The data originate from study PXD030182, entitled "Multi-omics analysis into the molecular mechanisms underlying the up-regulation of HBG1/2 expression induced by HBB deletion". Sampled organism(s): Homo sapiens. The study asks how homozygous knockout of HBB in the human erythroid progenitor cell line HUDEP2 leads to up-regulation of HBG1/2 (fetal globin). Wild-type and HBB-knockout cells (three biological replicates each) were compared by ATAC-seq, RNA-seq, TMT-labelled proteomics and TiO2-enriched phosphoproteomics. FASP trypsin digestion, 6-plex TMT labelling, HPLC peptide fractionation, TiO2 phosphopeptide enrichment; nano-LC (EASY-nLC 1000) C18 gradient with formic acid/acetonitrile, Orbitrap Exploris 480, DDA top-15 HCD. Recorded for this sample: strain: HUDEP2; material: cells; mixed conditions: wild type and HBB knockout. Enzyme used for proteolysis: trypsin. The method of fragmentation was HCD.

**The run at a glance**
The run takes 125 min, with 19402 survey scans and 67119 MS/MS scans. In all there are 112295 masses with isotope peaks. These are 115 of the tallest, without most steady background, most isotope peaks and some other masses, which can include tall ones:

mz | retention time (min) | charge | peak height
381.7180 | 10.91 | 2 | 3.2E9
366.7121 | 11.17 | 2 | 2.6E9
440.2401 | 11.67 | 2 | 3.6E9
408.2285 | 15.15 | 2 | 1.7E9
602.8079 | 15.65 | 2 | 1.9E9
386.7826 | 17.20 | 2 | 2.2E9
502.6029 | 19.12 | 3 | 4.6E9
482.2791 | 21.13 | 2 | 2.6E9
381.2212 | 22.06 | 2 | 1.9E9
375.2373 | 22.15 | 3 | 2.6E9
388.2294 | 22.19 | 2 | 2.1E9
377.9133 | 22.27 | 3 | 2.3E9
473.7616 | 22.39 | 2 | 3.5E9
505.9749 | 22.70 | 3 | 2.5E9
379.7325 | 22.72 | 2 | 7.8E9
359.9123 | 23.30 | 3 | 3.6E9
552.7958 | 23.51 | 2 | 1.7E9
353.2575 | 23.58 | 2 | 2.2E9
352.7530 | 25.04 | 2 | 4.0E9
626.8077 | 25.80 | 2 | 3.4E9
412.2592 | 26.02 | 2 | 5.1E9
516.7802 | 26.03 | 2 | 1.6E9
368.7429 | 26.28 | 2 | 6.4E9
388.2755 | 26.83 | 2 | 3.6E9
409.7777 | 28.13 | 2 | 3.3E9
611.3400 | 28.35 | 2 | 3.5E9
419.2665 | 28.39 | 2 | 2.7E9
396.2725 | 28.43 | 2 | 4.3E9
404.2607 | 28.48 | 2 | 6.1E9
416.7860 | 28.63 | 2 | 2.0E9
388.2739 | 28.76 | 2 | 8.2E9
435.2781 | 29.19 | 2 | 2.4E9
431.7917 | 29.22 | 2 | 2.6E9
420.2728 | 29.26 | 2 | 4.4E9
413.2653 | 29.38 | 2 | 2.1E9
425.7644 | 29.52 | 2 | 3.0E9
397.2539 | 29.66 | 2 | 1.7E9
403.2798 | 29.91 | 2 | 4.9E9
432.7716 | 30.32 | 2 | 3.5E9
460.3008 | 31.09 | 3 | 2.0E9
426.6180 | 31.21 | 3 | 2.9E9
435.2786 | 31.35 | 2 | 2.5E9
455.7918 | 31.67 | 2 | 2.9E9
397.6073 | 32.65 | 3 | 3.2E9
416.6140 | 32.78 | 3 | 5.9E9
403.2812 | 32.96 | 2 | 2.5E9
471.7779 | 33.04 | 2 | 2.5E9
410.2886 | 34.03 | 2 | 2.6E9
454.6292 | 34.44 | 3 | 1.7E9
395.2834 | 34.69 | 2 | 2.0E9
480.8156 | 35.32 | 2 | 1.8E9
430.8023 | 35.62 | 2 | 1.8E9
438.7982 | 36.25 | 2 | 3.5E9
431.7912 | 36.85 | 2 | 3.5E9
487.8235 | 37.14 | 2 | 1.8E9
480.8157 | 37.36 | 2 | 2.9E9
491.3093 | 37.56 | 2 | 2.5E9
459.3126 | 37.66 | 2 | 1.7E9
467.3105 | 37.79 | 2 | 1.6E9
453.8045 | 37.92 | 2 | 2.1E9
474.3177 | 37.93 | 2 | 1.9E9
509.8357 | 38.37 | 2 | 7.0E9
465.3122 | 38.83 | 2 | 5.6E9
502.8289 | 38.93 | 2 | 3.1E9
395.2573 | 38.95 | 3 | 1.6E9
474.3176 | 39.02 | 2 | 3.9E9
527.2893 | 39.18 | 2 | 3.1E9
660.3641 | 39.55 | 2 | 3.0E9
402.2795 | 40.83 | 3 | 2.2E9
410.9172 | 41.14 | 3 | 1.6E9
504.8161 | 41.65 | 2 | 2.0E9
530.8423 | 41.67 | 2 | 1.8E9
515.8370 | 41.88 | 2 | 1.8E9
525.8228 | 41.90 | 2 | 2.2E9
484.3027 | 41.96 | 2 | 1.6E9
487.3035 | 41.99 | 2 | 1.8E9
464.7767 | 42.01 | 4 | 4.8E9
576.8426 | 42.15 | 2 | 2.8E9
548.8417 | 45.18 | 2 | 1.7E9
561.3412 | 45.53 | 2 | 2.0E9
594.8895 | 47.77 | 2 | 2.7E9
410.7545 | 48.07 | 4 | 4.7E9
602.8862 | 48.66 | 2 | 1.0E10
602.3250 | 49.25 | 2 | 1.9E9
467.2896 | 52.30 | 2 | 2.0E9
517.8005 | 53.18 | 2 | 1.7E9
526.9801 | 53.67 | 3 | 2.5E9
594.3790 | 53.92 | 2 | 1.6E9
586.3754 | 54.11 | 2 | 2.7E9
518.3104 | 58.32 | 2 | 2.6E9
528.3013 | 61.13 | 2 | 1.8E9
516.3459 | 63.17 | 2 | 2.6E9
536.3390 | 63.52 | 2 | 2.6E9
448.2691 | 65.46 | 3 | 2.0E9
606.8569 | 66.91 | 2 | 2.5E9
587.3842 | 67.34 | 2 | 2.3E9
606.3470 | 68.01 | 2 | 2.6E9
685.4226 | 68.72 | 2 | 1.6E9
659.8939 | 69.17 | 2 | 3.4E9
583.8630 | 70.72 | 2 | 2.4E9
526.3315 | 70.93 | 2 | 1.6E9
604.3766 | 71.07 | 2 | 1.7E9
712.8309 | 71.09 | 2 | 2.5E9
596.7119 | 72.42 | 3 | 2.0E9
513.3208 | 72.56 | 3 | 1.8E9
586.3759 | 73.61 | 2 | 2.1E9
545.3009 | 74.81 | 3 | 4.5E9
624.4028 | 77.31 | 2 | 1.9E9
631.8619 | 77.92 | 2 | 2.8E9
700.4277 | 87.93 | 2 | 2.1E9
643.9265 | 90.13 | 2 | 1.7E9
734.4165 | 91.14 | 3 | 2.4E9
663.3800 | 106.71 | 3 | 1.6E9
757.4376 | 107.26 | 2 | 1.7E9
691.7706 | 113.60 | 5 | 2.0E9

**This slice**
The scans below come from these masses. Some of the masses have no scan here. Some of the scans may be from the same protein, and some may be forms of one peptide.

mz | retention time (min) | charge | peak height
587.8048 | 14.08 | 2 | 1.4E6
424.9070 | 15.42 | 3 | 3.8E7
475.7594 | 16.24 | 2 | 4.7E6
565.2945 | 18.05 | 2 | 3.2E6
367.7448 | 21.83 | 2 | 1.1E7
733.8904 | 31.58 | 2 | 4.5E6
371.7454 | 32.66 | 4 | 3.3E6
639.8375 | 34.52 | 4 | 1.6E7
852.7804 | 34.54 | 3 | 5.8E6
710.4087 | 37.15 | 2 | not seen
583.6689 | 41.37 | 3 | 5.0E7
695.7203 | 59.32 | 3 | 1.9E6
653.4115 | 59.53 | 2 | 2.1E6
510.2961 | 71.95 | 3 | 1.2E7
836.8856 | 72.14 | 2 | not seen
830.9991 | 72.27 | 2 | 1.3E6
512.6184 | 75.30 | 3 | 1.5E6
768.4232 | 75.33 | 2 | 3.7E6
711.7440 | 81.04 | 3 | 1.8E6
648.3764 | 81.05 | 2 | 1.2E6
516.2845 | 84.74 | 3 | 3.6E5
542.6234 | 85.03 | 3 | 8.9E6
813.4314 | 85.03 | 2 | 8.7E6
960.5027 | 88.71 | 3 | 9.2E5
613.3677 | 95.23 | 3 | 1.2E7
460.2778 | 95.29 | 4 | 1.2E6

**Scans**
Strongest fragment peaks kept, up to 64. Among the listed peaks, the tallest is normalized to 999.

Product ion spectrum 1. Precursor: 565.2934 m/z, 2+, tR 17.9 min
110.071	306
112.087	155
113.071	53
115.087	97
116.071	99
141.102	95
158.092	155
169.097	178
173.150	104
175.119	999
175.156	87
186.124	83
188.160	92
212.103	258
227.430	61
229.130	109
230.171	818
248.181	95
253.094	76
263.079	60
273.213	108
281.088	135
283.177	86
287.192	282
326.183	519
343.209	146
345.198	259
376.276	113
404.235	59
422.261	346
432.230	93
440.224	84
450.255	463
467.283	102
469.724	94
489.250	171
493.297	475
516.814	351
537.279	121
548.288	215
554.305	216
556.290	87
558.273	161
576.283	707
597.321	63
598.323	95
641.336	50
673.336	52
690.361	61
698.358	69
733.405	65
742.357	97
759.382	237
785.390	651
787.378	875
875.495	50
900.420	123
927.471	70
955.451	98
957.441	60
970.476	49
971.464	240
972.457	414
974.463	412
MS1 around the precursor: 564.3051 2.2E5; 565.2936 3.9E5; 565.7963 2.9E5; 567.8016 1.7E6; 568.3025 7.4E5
Assigned peaks: imm. R-NH3 (112.087), int. PA-CO (141.102), y1-NH3 (158.092), int. PA (169.097), y1 (175.119), int. PN (212.103), y4(2+) (229.130), whole tag (230.171), y3-NH3 (326.183), y3 (343.209), b1 (345.198), a2 (404.235), b2 (432.230), y4-NH3 (440.224), b3 (489.250), y5-NH3 (537.279), a4 (548.288), y5 (554.305), prec-H2O(2+) (556.290), b4-H2O (558.273), b4 (576.283), y6 (641.336), b5 (673.336), y7 (698.358), a6 (759.382), y8 (785.390), b6 (787.378)
Likeliest peptide: [+229.1629]-DSGSPNPAR
Certainty: 0.99
Next best: none close
From: Myc proto-oncogene protein (MYC, P01106)

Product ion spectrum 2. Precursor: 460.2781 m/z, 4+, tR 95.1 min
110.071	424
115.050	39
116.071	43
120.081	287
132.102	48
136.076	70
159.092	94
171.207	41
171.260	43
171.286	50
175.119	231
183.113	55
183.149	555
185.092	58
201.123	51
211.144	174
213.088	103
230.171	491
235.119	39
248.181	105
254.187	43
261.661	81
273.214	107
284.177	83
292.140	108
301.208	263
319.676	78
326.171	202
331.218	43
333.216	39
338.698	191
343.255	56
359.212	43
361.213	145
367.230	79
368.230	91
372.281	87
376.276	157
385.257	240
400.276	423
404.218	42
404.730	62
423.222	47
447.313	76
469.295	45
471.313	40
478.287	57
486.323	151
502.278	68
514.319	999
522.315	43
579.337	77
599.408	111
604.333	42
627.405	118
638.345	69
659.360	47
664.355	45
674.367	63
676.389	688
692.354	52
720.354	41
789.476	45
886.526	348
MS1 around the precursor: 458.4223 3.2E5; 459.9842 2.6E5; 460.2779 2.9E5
Assigned peaks: imm. H (110.071), y1 (175.119), int. IP-CO (183.149), int. DP-CO (185.092), int. IP (211.144), int. DP (213.088), whole tag (230.171), int. HP (235.119), y4(2+) (261.661), a1 (273.214), int. PGH (292.140), b1 (301.208), int. PLD (326.171), y6(2+) (338.698), y3-NH3 (368.230), a2 (372.281), y3 (385.257), b2 (400.276), int. PLDP (423.222), a3 (486.323), int. PLPGH (502.278), b3 (514.319), y4 (522.315), y5 (579.337), a4 (599.408), b4 (627.405), y6-NH3 (659.360), y6 (676.389), y7 (789.476), y8 (886.526)
Likeliest peptide: [+229.1629]-AVNIPLDPLPGHPLR
Certainty: 0.99
Next best: none close
From: Zinc finger CCCH domain-containing protein 4 (ZC3H4, Q9UPT8)

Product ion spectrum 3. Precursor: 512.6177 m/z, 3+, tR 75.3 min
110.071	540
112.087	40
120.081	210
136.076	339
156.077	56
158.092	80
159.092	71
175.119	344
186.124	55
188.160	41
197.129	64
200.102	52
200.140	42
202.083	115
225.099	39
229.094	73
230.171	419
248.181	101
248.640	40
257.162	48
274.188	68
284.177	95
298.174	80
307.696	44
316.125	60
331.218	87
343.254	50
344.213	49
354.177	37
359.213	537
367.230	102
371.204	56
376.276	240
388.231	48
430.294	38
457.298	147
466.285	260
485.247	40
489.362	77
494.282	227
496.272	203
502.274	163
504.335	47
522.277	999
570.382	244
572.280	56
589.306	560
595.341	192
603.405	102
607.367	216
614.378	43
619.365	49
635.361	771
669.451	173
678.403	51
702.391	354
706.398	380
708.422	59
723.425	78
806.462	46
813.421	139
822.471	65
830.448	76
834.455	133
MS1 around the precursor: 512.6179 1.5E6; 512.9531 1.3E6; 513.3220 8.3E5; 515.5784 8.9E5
Assigned peaks: imm. R-NH3 (112.087), imm. Y (136.076), y1-NH3 (158.092), y1 (175.119), int. AQ (200.102), int. SN (202.083), int. NN (229.094), whole tag (230.171), y2-NH3 (257.162), y2 (274.188), int. SNN (316.125), a1 (331.218), b1 (359.213), y3-NH3 (371.204), y3 (388.231), y4-NH3 (485.247), a2 (494.282), y4 (502.274), b2 (522.277), y5-NH3 (572.280), y5 (589.306), a3 (607.367), b3 (635.361), a4 (678.403), y6 (702.391), b4 (706.398), a5 (806.462), y7-NH3 (813.421), y7 (830.448), b5 (834.455)
Likeliest peptide: [+229.1629]-EYLAQLSNNVR
Certainty: 0.99
Next best: none close
From: Divergent protein kinase domain 2A (DIPK2A, Q8NDZ4)

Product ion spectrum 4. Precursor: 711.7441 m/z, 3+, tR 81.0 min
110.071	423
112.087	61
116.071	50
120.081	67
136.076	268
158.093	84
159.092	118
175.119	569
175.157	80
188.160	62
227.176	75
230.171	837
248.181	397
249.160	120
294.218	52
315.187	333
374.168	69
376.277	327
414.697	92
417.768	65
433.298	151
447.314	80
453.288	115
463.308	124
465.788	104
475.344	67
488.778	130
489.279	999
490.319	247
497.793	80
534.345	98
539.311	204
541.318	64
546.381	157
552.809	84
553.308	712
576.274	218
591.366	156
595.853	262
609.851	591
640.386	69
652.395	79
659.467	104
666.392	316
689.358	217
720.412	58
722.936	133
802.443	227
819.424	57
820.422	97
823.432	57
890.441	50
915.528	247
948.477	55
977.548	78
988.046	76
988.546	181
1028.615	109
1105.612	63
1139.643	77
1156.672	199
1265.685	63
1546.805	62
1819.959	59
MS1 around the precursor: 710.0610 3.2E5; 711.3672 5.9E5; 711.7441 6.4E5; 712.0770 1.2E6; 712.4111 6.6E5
Assigned peaks: imm. R-NH3 (112.087), y1-NH3 (158.093), y1 (175.119), int. LL (227.176), whole tag (230.171), b1(2+) (294.218), y3-NH3 (374.168), b4(2+) (489.279), b5(2+) (553.308), y5 (576.274), b6(2+) (609.851), b7(2+) (666.392), y6 (689.358), b8(2+) (722.936), y7 (802.443), y8 (915.528), b4 (977.548), y9 (1028.615), b5 (1105.612), y10-NH3 (1139.643), y10 (1156.672), y13 (1546.805)
Likeliest peptide: [+229.1629]-K[+229.1629]C[+71.0371]TDQLLLLGQTDR
Certainty: 0.90
Next best: none close
From: WD repeat-containing protein 11 (WDR11, Q9BZH6)

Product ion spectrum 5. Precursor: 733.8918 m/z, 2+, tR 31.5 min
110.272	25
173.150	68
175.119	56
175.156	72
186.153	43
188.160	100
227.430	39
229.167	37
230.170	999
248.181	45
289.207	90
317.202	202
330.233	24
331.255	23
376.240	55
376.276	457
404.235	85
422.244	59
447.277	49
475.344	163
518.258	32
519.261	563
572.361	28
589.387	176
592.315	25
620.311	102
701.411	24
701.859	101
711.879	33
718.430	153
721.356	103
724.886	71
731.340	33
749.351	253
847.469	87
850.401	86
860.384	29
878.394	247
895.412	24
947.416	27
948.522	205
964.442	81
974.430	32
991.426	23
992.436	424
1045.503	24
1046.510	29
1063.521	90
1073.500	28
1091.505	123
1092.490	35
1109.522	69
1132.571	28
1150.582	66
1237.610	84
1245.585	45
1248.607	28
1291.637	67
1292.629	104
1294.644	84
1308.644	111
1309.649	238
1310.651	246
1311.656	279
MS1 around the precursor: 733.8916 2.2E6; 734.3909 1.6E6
Assigned peaks: whole tag (230.170), a1 (289.207), b1 (317.202), a2 (376.240), y1 (376.276), b2 (404.235), y2 (475.344), b3 (519.261), y3-NH3 (572.361), y3 (589.387), a4 (592.315), b4 (620.311), y4 (718.430), a5 (721.356), prec-H2O(2+) (724.886), b5-H2O (731.340), b5 (749.351), y5 (847.469), a6 (850.401), b6-H2O (860.384), b6 (878.394), y6 (948.522), a7 (964.442), b7-H2O (974.430), b7 (992.436), b8-H2O (1073.500), b8 (1091.505), y8-H2O (1132.571), y8 (1150.582)
Likeliest peptide: [+229.1629]-SSDTEENVK[+229.1629]
Certainty: 0.99
Next best: none close
From: Myc proto-oncogene protein (MYC, P01106)

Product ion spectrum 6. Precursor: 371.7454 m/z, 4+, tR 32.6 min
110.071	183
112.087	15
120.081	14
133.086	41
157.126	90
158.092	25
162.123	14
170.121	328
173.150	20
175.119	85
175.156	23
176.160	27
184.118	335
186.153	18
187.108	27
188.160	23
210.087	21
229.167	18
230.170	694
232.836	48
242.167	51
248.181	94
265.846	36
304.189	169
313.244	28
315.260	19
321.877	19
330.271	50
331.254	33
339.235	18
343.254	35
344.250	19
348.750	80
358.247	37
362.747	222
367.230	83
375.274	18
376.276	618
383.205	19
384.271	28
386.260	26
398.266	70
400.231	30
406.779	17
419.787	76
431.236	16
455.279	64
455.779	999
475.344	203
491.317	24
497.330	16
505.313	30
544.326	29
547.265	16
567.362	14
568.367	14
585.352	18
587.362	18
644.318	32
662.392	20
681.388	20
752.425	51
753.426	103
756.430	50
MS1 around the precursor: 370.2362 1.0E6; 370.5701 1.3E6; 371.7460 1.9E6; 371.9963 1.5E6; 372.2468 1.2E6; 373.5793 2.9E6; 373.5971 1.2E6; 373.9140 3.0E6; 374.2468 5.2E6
Assigned peaks: imm. H (110.071), b1(2+) (184.118), whole tag (230.170), b2(3+) (242.167), b3(3+) (265.846), b4(3+) (304.189), a1 (339.235), b2(2+) (362.747), b1 (367.230), y1 (376.276), b3(2+) (398.266), b4(2+) (455.779), y2 (475.344), b5(2+) (505.313), int. K[+229.1629]AD (544.326)
Likeliest peptide: [+229.1629]-HK[+229.1629]ADVVK[+229.1629]
Certainty: 0.95
Next best: none close
From: WD repeat-containing protein 11 (WDR11, Q9BZH6)

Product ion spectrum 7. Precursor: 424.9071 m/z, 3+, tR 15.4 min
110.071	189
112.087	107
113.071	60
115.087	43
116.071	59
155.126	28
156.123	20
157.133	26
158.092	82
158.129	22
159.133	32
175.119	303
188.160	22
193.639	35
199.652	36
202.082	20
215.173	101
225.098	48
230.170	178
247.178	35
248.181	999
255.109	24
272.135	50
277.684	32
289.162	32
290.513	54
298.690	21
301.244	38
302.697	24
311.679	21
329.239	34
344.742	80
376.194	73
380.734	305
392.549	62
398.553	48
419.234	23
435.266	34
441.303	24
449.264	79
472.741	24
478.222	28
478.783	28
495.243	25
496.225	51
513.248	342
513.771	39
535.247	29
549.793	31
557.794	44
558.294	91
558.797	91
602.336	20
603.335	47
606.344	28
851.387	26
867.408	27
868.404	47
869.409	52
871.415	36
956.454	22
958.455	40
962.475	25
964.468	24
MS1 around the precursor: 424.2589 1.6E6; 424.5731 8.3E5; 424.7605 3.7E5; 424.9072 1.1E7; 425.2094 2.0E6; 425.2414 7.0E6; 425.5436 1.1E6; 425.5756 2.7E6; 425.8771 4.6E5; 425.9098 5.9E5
Assigned peaks: no assignments
Likeliest peptide: not identified

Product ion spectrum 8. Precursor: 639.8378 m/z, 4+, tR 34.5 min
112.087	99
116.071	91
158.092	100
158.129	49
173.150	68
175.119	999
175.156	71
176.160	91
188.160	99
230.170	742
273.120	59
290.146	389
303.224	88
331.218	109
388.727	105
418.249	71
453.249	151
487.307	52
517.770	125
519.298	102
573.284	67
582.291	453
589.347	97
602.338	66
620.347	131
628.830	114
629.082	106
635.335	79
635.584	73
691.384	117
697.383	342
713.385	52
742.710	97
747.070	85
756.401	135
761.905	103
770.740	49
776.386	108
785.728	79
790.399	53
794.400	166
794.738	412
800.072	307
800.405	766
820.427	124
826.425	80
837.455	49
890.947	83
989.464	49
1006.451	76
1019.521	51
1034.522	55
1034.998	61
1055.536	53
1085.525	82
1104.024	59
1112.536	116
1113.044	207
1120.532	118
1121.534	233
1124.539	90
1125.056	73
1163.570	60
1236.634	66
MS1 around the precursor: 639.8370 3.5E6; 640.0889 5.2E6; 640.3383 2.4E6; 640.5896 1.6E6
Assigned peaks: imm. R-NH3 (112.087), y1-NH3 (158.092), y1 (175.119), whole tag (230.170), y2-NH3 (273.120), y2 (290.146), a1 (303.224), b1 (331.218), y4(2+) (388.727), b2 (418.249), y5(2+) (453.249), int. EK[+229.1629] (487.307), y6(2+) (517.770), b3 (519.298), y7-H2O(2+) (573.284), y7(2+) (582.291), b7(2+) (589.347), b4-H2O (602.338), b4 (620.347), prec-H2O(4+) (635.335), prec-NH3(4+) (635.584), b5 (691.384), b9(2+) (697.383), b13(3+) (713.385), y15(3+) (742.710), b14(3+) (756.401), b10(2+) (761.905), b15(3+) (794.738), b6 (820.427), b11(2+) (826.425), b12(2+) (890.947), y13(2+) (1019.521), y7 (1163.570)
Likeliest peptide: [+229.1629]-TSTTAEK[+229.1629]TDEEEK[+229.1629]EDR
Certainty: 0.99
Next best: none close
From: ATP-dependent RNA helicase DDX19A (DDX19A, Q9NUU7)

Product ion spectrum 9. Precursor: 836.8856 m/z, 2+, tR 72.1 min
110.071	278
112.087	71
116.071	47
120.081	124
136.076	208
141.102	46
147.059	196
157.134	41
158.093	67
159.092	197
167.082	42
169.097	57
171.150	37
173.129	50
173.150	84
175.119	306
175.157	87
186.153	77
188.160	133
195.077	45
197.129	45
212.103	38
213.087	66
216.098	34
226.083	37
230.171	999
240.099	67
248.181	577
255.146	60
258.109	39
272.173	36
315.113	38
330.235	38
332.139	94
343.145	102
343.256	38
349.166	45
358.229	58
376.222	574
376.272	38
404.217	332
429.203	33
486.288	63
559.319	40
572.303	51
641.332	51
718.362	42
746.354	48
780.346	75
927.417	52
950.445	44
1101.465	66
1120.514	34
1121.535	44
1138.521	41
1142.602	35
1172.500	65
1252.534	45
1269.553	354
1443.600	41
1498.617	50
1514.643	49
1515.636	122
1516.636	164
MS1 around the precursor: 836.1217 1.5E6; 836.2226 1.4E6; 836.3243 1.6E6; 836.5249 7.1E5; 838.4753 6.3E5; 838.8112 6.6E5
Assigned peaks: imm. R-NH3 (112.087), imm. F (120.081), y1-NH3 (158.093), imm. W (159.092), y1 (175.119), whole tag (230.171), y2-NH3 (332.139), int. PAC[+71.0371] (343.145), y2 (349.166), a1 (376.222), b1 (404.217), b3 (572.303), a4 (718.362), b4 (746.354), y6 (780.346), y7 (927.417), b6 (950.445), y8 (1101.465), b8-H2O (1120.514), b8 (1138.521), y9 (1172.500), y10-NH3 (1252.534), y10 (1269.553)
Likeliest peptide: [+229.1629]-C[+71.0371]PAC[+71.0371]FGTSWC[+71.0371]R
Certainty: 0.90
Next best: none close
From: Divergent protein kinase domain 2A (DIPK2A, Q8NDZ4)

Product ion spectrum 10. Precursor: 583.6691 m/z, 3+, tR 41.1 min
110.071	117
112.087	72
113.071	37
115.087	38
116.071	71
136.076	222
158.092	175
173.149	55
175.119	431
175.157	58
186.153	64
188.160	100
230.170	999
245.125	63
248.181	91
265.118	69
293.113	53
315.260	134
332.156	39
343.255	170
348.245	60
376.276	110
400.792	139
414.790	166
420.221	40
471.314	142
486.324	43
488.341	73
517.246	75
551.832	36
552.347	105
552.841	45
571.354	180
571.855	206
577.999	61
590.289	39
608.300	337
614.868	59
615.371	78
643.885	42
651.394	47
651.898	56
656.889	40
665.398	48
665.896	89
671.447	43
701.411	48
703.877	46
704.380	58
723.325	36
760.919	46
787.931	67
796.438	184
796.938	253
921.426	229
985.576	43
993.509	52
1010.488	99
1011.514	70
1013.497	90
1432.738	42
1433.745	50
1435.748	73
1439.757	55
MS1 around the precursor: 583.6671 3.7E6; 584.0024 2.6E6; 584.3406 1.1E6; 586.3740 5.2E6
Assigned peaks: imm. R-NH3 (112.087), y1-NH3 (158.092), y1 (175.119), whole tag (230.170), y2-NH3 (245.125), a1 (315.260), y3-NH3 (332.156), b1 (343.255), b3(2+) (414.790), y4 (420.221), b2 (471.314), b6(2+) (571.354), b6(2+) 13C (571.855), prec-NH3(3+) (577.999), y6-H2O (590.289), y6 (608.300), b7(2+) (614.868), b7(2+) 13C (615.371), b8(2+) (665.398), y11(2+) (703.877), y11(2+) 13C (704.380), y7 (723.325), y9 (921.426)
Likeliest peptide: [+229.1629]-LQK[+229.1629]PTDSTASSR
Certainty: 0.99
Next best: none close
From: Zinc finger CCCH domain-containing protein 4 (ZC3H4, Q9UPT8)

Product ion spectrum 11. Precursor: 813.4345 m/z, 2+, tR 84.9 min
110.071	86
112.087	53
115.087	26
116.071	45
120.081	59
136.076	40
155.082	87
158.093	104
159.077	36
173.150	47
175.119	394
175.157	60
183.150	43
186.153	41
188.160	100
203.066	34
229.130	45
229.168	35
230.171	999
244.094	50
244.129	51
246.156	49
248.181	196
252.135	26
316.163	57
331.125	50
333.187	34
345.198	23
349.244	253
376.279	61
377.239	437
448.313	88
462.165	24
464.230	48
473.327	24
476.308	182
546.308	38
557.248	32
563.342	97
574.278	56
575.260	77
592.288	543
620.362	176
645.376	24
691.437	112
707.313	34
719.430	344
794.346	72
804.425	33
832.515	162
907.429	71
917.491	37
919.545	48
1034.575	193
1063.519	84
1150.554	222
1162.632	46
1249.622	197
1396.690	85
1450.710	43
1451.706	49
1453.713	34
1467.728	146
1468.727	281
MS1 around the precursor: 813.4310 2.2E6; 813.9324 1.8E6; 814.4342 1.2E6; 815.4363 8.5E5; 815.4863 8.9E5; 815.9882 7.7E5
Assigned peaks: imm. R-NH3 (112.087), imm. F (120.081), y1-NH3 (158.093), int. SA (159.077), y1 (175.119), int. SD (203.066), y2-NH3 (229.130), whole tag (230.171), int. DQ (244.094), int. VSG (244.129), y2 (246.156), y3-NH3 (316.163), int. SDQ (331.125), y3 (333.187), a1 (349.244), b1 (377.239), a2 (448.313), int. SDQM (462.165), y4 (464.230), b2 (476.308), b3 (563.342), y5-H2O (574.278), y5-NH3 (575.260), y5 (592.288), b4 (620.362), a5 (691.437), y6 (707.313), b5 (719.430), y7 (794.346), prec-H2O(2+) (804.425), b6 (832.515), y8 (907.429), b7 (919.545), b8 (1034.575), y10 (1063.519), y11 (1150.554), b9 (1162.632), y12 (1249.622)
Likeliest peptide: [+229.1629]-FVSGVLSDQMSAR
Certainty: 0.99
Next best: none close
From: Glucose-6-phosphate exchanger SLC37A4 (SLC37A4, O43826)

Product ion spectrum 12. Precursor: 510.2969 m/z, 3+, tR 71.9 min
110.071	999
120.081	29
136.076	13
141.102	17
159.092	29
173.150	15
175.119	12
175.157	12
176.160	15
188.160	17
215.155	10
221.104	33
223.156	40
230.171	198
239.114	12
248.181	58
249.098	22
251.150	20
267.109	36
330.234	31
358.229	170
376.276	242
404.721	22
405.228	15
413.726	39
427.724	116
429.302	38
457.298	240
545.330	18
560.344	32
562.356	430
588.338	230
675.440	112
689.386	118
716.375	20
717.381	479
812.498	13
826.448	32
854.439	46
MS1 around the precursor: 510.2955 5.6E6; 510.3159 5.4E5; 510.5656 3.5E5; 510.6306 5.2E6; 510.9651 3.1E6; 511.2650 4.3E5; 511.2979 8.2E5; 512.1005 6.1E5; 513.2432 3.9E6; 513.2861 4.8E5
Assigned peaks: imm. H (110.071), imm. W (159.092), int. HI-CO (223.156), whole tag (230.171), int. EH-CO (239.114), int. EH-H2O (249.098), int. HI (251.150), int. EH (267.109), a1 (330.234), b1 (358.229), y1 (376.276), b5(2+) (427.724), a2 (429.302), b2 (457.298), y2-NH3 (545.330), a3 (560.344), y2 (562.356), b3 (588.338), y3 (675.440), a4 (689.386), b4 (717.381), y4 (812.498), a5 (826.448), b5 (854.439)
Likeliest peptide: [+229.1629]-QVMEHIWK[+229.1629]
Certainty: 0.99
Next best: none close
From: Nuclear receptor subfamily 2 group C member 2 (NR2C2, P49116)

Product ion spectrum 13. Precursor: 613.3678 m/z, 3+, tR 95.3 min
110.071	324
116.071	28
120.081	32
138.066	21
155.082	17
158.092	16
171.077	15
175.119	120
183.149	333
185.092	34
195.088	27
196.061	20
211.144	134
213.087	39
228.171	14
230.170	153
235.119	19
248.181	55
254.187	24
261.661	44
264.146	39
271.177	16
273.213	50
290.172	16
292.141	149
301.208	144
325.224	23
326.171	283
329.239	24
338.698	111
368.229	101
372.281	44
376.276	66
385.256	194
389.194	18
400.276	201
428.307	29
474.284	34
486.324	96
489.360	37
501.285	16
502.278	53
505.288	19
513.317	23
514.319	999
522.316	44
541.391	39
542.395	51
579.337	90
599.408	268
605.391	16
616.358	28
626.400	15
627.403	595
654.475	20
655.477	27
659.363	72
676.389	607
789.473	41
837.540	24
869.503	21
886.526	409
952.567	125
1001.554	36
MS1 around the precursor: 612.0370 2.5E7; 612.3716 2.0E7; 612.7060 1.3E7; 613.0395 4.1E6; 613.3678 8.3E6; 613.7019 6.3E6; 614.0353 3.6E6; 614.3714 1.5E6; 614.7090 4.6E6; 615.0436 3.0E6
Same neutral mass as scan 2, in a different charge state and at about the same time. Recurring here: scan 2's y3, y4, y4(2+), y5, y6, y6(2+), y7 and y8.
Assigned peaks: imm. H (110.071), int. PG (155.082), y1-NH3 (158.092), y1 (175.119), int. IP-CO (183.149), int. DP-CO (185.092), int. GH (195.088), int. IP (211.144), int. DP (213.087), whole tag (230.170), int. HP (235.119), y4(2+) (261.661), y2-NH3 (271.177), a1 (273.213), y5(2+) (290.172), int. PGH (292.141), b1 (301.208), int. PLD (326.171), y6(2+) (338.698), y3-NH3 (368.229), a2 (372.281), y3 (385.256), int. PGHP (389.194), b2 (400.276), a3 (486.324), y9(2+) (501.285), int. PLPGH (502.278), y4-NH3 (505.288), b3 (514.319), y4 (522.316), y5 (579.337), a4 (599.408), b4 (627.403), y6-NH3 (659.363), y6 (676.389), y7 (789.473), b6 (837.540), y8-NH3 (869.503), y8 (886.526), b7 (952.567), y9 (1001.554)
Likeliest peptide: [+229.1629]-AVNIPLDPLPGHPLR
Certainty: 0.99
Next best: none close
From: Zinc finger CCCH domain-containing protein 4 (ZC3H4, Q9UPT8)

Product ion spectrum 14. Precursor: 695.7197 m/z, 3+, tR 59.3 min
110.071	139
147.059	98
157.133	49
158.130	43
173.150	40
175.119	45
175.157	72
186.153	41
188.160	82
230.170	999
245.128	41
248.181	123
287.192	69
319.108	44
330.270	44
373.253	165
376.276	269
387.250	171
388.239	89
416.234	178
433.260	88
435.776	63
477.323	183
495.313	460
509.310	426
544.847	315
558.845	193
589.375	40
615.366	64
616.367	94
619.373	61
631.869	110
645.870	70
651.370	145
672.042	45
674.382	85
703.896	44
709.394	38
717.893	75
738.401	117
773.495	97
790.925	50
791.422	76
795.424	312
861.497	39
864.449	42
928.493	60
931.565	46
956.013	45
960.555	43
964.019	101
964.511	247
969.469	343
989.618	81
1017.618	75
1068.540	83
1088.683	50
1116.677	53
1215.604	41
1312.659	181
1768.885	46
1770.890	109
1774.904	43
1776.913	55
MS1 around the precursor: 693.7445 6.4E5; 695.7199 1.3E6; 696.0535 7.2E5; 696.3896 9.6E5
Assigned peaks: whole tag (230.170), int. PF (245.128), b1 (287.192), int. C[+71.0371]GS (319.108), y1 (376.276), b3(2+) (387.250), a2 (388.239), b2 (416.234), b4(2+) (435.776), y2 (477.323), b5(2+) (509.310), b6(2+) (558.845), b7(2+) (645.870), y3 (651.370), b8(2+) (674.382), b9(2+) (717.893), y4 (738.401), b3 (773.495), y5 (795.424), y6 (969.469), a5 (989.618), b5 (1017.618), y7 (1068.540), a6 (1088.683), b6 (1116.677), y8 (1215.604), y9 (1312.659)
Likeliest peptide: [+229.1629]-GEK[+229.1629]PFVC[+71.0371]GSC[+71.0371]TK[+229.1629]
Certainty: 0.90
Next best: none close
From: Zinc finger and BTB domain-containing protein 14 (ZBTB14, O43829)

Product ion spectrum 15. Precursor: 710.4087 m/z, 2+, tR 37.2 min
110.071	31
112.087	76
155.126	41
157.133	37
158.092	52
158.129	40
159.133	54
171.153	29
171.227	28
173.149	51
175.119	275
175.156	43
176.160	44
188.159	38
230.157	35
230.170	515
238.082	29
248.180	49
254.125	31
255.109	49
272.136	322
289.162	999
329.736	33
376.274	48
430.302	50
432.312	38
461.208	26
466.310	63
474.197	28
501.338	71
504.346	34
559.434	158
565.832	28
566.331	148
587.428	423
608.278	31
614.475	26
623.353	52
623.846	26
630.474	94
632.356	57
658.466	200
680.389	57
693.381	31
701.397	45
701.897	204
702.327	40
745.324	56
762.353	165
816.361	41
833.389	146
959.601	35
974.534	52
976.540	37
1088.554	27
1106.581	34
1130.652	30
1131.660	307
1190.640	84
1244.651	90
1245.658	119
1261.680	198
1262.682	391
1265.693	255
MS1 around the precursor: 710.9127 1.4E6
Assigned peaks: imm. R-NH3 (112.087), y1-NH3 (158.092), y1 (175.119), whole tag (230.170), y2-NH3 (272.136), y2 (289.162), y4 (461.208), int. PGFGD (474.197), a1 (559.434), b7(2+) (566.331), b1 (587.428), y5 (608.278), b8(2+) (623.353), a2 (630.474), b2 (658.466), prec-H2O(2+) (701.397), prec-NH3(2+) (701.897), y7-NH3 (745.324), y7 (762.353), y8-NH3 (816.361), y8 (833.389), b5 (959.601), b7 (1131.660)
Likeliest peptide: [+229.1629]-K[+229.1629]APGFGDNR
Certainty: 0.99
Next best: none close
From: 60 kDa heat shock protein, mitochondrial (HSPD1, P10809)

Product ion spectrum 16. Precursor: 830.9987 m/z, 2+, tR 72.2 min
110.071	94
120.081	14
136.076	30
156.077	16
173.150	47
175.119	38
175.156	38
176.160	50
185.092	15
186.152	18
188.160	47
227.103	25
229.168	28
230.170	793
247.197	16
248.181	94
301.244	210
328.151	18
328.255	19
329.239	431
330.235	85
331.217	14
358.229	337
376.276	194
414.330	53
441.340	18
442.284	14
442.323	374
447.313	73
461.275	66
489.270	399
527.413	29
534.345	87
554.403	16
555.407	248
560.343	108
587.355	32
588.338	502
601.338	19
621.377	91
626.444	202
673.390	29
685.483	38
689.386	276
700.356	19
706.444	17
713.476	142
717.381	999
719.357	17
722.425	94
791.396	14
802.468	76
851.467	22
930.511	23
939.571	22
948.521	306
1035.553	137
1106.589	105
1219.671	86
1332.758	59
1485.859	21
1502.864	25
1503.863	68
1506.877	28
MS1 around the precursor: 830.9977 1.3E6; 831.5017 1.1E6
Assigned peaks: whole tag (230.170), a1 (301.244), int. PET (328.151), b1 (329.239), y1 (376.276), a2 (414.330), b2 (442.323), y2 (447.313), a3 (527.413), y3 (534.345), b3 (555.407), y10-H2O(2+) (601.338), y4 (621.377), b4 (626.444), a5 (685.483), b5 (713.476), y5 (722.425), y6 (851.467), y7-H2O (930.511), b7 (939.571), y7 (948.521), y8 (1035.553), y9 (1106.589), y10 (1219.671), y11 (1332.758)
Likeliest peptide: [+229.1629]-VILASPETSSAK[+229.1629]
Certainty: 0.99
Next best: none close
From: Nuclear receptor subfamily 2 group C member 2 (NR2C2, P49116)

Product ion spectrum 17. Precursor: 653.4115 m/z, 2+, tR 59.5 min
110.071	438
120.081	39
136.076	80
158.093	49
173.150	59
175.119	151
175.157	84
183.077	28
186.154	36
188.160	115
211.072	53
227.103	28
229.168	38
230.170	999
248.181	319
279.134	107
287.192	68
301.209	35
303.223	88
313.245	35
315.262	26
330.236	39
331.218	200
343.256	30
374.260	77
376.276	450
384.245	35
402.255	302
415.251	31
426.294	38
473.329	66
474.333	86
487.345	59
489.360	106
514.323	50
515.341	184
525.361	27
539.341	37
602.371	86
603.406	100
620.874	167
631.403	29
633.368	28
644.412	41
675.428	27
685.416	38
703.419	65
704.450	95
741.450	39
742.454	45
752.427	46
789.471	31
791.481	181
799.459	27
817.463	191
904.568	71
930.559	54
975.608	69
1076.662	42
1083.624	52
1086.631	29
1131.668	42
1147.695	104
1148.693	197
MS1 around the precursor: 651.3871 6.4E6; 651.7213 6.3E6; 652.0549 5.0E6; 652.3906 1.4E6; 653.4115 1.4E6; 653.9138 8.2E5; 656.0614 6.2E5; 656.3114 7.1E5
Assigned peaks: whole tag (230.170), a1 (303.223), b1 (331.218), a2 (374.260), y1 (376.276), b2-H2O (384.245), b2 (402.255), a3 (487.345), y2 (489.360), b3 (515.341), b4 (602.371), y3 (603.406), prec-H2O(2+) (644.412), a5 (675.428), b5 (703.419), y4 (704.450), a6 (789.471), y5 (791.481), b6-H2O (799.459), b6 (817.463), y6 (904.568), y7 (975.608)
Likeliest peptide: [+229.1629]-TAISTNIK[+229.1629]
Certainty: 0.99
Next best: none close
From: 5-oxoprolinase (OPLAH, O14841)

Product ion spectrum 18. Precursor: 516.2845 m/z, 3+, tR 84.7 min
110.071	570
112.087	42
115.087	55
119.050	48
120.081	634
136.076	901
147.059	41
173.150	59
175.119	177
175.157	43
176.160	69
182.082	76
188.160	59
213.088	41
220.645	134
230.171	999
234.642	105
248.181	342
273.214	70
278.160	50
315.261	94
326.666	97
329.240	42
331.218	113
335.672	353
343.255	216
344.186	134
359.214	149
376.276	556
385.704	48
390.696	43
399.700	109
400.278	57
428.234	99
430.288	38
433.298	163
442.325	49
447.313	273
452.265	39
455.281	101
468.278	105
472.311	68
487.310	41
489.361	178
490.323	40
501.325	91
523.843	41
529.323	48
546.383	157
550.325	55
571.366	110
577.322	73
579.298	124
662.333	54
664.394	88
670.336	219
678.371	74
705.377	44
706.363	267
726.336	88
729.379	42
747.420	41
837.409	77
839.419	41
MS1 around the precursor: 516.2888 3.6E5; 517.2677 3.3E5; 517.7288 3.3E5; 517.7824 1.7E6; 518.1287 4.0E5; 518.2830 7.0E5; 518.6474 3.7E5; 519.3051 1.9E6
Assigned peaks: no assignments
Likeliest peptide: unidentified

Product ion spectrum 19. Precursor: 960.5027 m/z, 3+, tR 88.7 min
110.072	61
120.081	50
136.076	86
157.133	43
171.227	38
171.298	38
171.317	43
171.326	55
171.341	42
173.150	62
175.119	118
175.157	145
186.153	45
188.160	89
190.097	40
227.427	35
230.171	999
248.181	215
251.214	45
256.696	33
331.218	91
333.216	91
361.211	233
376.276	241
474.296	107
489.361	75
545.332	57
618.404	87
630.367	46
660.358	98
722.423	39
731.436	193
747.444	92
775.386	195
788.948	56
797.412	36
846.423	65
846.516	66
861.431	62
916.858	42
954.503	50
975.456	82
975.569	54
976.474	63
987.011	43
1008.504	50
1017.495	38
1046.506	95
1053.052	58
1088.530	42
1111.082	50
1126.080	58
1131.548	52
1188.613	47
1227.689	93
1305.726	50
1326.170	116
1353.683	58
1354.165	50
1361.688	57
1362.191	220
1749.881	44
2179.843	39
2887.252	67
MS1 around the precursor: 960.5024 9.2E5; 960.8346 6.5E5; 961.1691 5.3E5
Assigned peaks: whole tag (230.171), a1 (333.216), b1 (361.211), y1 (376.276), b2 (474.296), y2 (489.361), b3 (545.332), y3 (618.404), b4 (660.358), y8-H2O(2+) (722.423), y8(2+) (731.436), y4 (747.444), b5 (775.386), y9(2+) (788.948), b6 (846.423), y5 (846.516), prec-H2O(3+) (954.503), b7 (975.456), y6 (975.569), b15(2+) (1017.495), b8 (1046.506), y15(2+) (1053.052), b17(2+) (1131.548)
Likeliest peptide: [+229.1629]-MLADDAEAGAEDEK[+229.1629]EVEELK[+229.1629]
Certainty: 0.99
Next best: none close
From: Zinc finger CCCH domain-containing protein 4 (ZC3H4, Q9UPT8)

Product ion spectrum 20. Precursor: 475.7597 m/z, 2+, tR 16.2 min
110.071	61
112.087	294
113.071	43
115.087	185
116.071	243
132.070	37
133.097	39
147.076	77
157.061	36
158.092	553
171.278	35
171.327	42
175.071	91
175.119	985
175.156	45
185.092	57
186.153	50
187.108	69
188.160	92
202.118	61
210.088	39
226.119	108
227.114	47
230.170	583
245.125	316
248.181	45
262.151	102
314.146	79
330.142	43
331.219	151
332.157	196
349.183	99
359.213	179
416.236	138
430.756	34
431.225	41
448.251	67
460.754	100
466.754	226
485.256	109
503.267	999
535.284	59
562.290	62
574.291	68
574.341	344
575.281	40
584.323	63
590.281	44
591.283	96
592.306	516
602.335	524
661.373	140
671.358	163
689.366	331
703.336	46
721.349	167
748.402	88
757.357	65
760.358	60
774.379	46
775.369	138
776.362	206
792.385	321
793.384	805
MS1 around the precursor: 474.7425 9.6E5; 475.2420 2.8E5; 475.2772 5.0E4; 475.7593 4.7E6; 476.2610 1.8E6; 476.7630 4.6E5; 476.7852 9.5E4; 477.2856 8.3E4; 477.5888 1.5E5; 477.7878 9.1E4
Assigned peaks: imm. R-NH3 (112.087), int. SS-CO (147.076), int. SS-H2O (157.061), y1-NH3 (158.092), int. SS (175.071), y1 (175.119), int. SV (187.108), whole tag (230.170), y2-NH3 (245.125), y2 (262.151), a1 (331.219), y3-NH3 (332.157), y3 (349.183), b1 (359.213), b2 (416.236), y4-NH3 (431.225), y4 (448.251), prec-H2O(2+) (466.754), b3-H2O (485.256), b3 (503.267), y5 (535.284), y6-H2O (574.291), a4 (574.341), y6-NH3 (575.281), b4-H2O (584.323), y6 (592.306), b4 (602.335), a5 (661.373), b5-H2O (671.358), b5 (689.366)
Likeliest peptide: [+229.1629]-EGSVSSR
Certainty: 0.99
Next best: none close
From: Adenomatous polyposis coli protein (APC, P25054)

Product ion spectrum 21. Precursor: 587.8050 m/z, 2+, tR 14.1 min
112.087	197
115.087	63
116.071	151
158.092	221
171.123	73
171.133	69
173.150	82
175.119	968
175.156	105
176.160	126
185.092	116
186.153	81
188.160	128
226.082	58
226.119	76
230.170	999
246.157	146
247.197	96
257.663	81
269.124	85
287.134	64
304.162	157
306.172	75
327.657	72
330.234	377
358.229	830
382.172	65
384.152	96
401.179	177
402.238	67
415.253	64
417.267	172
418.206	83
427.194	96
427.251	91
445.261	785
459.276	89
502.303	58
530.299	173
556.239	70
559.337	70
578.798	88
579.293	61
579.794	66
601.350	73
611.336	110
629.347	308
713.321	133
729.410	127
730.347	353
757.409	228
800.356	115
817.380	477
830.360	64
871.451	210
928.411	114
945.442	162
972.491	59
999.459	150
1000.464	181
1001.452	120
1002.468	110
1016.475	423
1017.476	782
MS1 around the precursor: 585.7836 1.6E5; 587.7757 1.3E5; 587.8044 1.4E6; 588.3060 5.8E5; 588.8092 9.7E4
Assigned peaks: imm. R-NH3 (112.087), y1-NH3 (158.092), y1 (175.119), int. SP (185.092), whole tag (230.170), y2-NH3 (287.134), y2 (304.162), a1 (330.234), b1 (358.229), y3-NH3 (401.179), a2 (417.267), y3 (418.206), int. PSQN (427.194), b2-H2O (427.251), b2 (445.261), int. PSQNE (556.239), prec-H2O(2+) (578.798), prec-NH3(2+) (579.293), prec-NH3(2+) 13C (579.794), a4 (601.350), b4-H2O (611.336), b4 (629.347), y6-NH3 (713.321), a5 (729.410), y6 (730.347), b5 (757.409), y7-NH3 (800.356), y7 (817.380), b6 (871.451)
Likeliest peptide: [+229.1629]-QSPSQNER
Certainty: 0.99
Next best: none close
From: Adenomatous polyposis coli protein (APC, P25054)

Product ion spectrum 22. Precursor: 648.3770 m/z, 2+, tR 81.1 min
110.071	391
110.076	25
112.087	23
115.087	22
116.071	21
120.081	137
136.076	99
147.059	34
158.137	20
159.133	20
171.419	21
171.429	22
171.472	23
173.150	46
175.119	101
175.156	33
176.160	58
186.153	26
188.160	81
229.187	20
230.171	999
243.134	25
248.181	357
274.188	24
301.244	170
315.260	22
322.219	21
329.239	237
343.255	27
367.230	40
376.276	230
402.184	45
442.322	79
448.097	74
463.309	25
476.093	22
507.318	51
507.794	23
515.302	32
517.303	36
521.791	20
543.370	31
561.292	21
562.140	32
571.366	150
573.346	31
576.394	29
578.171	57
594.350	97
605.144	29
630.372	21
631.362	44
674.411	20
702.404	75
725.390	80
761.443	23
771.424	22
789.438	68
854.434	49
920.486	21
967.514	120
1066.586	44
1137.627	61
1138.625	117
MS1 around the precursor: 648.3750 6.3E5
Assigned peaks: whole tag (230.171), a1 (301.244), b1 (329.239), y1 (376.276), b2 (442.322), y2 (507.318), a3 (543.370), b3 (571.366), y3 (594.350), a4 (674.411), b4 (702.404), y4 (725.390), a5 (761.443), b5-H2O (771.424), b5 (789.438), y5 (854.434), b6 (920.486), y6 (967.514)
Likeliest peptide: [+229.1629]-VLEMSMK[+229.1629]
Certainty: 0.99
Next best: none close
From: WD repeat-containing protein 11 (WDR11, Q9BZH6)

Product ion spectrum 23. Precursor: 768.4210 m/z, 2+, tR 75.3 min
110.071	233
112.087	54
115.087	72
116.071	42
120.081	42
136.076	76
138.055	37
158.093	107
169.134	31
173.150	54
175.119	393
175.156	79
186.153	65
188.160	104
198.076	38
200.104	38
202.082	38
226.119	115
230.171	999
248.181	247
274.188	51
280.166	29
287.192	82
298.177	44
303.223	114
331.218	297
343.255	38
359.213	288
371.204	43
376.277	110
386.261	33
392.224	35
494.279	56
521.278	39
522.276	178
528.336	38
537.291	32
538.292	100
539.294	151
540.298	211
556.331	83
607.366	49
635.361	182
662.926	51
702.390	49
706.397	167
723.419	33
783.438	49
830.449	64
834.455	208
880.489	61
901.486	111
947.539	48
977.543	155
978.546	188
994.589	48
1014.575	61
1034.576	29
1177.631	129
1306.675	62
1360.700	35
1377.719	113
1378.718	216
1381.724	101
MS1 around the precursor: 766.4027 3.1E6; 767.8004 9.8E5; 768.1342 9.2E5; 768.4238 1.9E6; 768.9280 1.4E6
Same neutral mass as scan 3, at another charge and at about the same time. The peaks in common include that scan's b2, b3, b4, b5, y1, y2, y6 and y7.
Assigned peaks: imm. R-NH3 (112.087), imm. Y (136.076), y1-NH3 (158.093), y1 (175.119), whole tag (230.171), y2 (274.188), a1 (331.218), b1 (359.213), y3-NH3 (371.204), a2 (494.279), b2 (522.276), a3 (607.366), b3 (635.361), y6 (702.390), b4 (706.397), y7 (830.449), b5 (834.455), y8 (901.486), b6 (947.539), y9 (1014.575), b7 (1034.576), y10 (1177.631)
Likeliest peptide: [+229.1629]-EYLAQLSNNVR
Certainty: 0.99
Next best: none close
From: Divergent protein kinase domain 2A (DIPK2A, Q8NDZ4)
Probably co-isolated: [+229.1629]-TPQPVTIK[+229.1629]PPPPEVVSR (3+), giving b3 (556.331), y7 (783.438), y8 (880.489), y9 (977.543)

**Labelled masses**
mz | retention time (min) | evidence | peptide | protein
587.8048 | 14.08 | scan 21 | [+229.1629]-QSPSQNER | APC
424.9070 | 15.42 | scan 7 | unlabelled | -
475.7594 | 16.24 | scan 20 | [+229.1629]-EGSVSSR | APC
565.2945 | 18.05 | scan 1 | [+229.1629]-DSGSPNPAR | MYC
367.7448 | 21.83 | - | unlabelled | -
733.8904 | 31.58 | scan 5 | [+229.1629]-SSDTEENVK[+229.1629] | MYC
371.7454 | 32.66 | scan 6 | [+229.1629]-HK[+229.1629]ADVVK[+229.1629] | WDR11
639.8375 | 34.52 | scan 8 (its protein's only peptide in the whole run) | [+229.1629]-TSTTAEK[+229.1629]TDEEEK[+229.1629]EDR | DDX19A (rests on one peptide)
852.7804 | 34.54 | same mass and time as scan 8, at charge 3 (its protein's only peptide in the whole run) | [+229.1629]-TSTTAEK[+229.1629]TDEEEK[+229.1629]EDR | DDX19A (rests on one peptide)
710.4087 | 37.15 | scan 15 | [+229.1629]-K[+229.1629]APGFGDNR | HSPD1
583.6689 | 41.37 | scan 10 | [+229.1629]-LQK[+229.1629]PTDSTASSR | ZC3H4
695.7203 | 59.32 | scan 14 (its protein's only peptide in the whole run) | [+229.1629]-GEK[+229.1629]PFVC[+71.0371]GSC[+71.0371]TK[+229.1629] | ZBTB14 (rests on one peptide)
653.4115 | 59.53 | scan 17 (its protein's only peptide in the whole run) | [+229.1629]-TAISTNIK[+229.1629] | OPLAH (rests on one peptide)
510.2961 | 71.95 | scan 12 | [+229.1629]-QVMEHIWK[+229.1629] | NR2C2
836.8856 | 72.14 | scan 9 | [+229.1629]-C[+71.0371]PAC[+71.0371]FGTSWC[+71.0371]R | DIPK2A
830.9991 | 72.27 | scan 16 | [+229.1629]-VILASPETSSAK[+229.1629] | NR2C2
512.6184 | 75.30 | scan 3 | [+229.1629]-EYLAQLSNNVR | DIPK2A
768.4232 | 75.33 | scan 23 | [+229.1629]-EYLAQLSNNVR | DIPK2A
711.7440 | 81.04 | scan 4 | [+229.1629]-K[+229.1629]C[+71.0371]TDQLLLLGQTDR | WDR11
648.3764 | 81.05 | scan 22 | [+229.1629]-VLEMSMK[+229.1629] | WDR11
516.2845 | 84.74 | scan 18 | unlabelled | -
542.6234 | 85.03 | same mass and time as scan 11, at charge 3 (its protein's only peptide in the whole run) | [+229.1629]-FVSGVLSDQMSAR | SLC37A4 (rests on one peptide)
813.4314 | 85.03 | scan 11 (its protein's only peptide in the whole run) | [+229.1629]-FVSGVLSDQMSAR | SLC37A4 (rests on one peptide)
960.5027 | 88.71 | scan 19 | [+229.1629]-MLADDAEAGAEDEK[+229.1629]EVEELK[+229.1629] | ZC3H4
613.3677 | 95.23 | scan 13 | [+229.1629]-AVNIPLDPLPGHPLR | ZC3H4
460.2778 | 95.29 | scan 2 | [+229.1629]-AVNIPLDPLPGHPLR | ZC3H4

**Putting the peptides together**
- Scans 1 and 5: 2 peptides of Myc proto-oncogene protein (MYC, P01106). These scans cover residues 173-181 and 362-370 of its 454 residues.
- Scans 2, 10, 13 and 19: 3 peptides of Zinc finger CCCH domain-containing protein 4 (ZC3H4, Q9UPT8). These scans cover residues 481-500, 936-950 and 1082-1093 of its 1303 residues.
- Scans 3, 9 and 23: 2 peptides of Divergent protein kinase domain 2A (DIPK2A, Q8NDZ4). These scans cover residues 55-65 and 420-430 of its 430 residues.
- Scans 4, 6 and 22: 3 peptides of WD repeat-containing protein 11 (WDR11, Q9BZH6). These scans cover residues 60-66, 820-826 and 999-1012 of its 1224 residues.
- Scans 12 and 16: 2 peptides of Nuclear receptor subfamily 2 group C member 2 (NR2C2, P49116). These scans cover residues 64-75 and 467-474 of its 596 residues.
- Scans 20 and 21: 2 peptides of Adenomatous polyposis coli protein (APC, P25054). These scans cover residues 100-106 and 1041-1048 of its 2843 residues.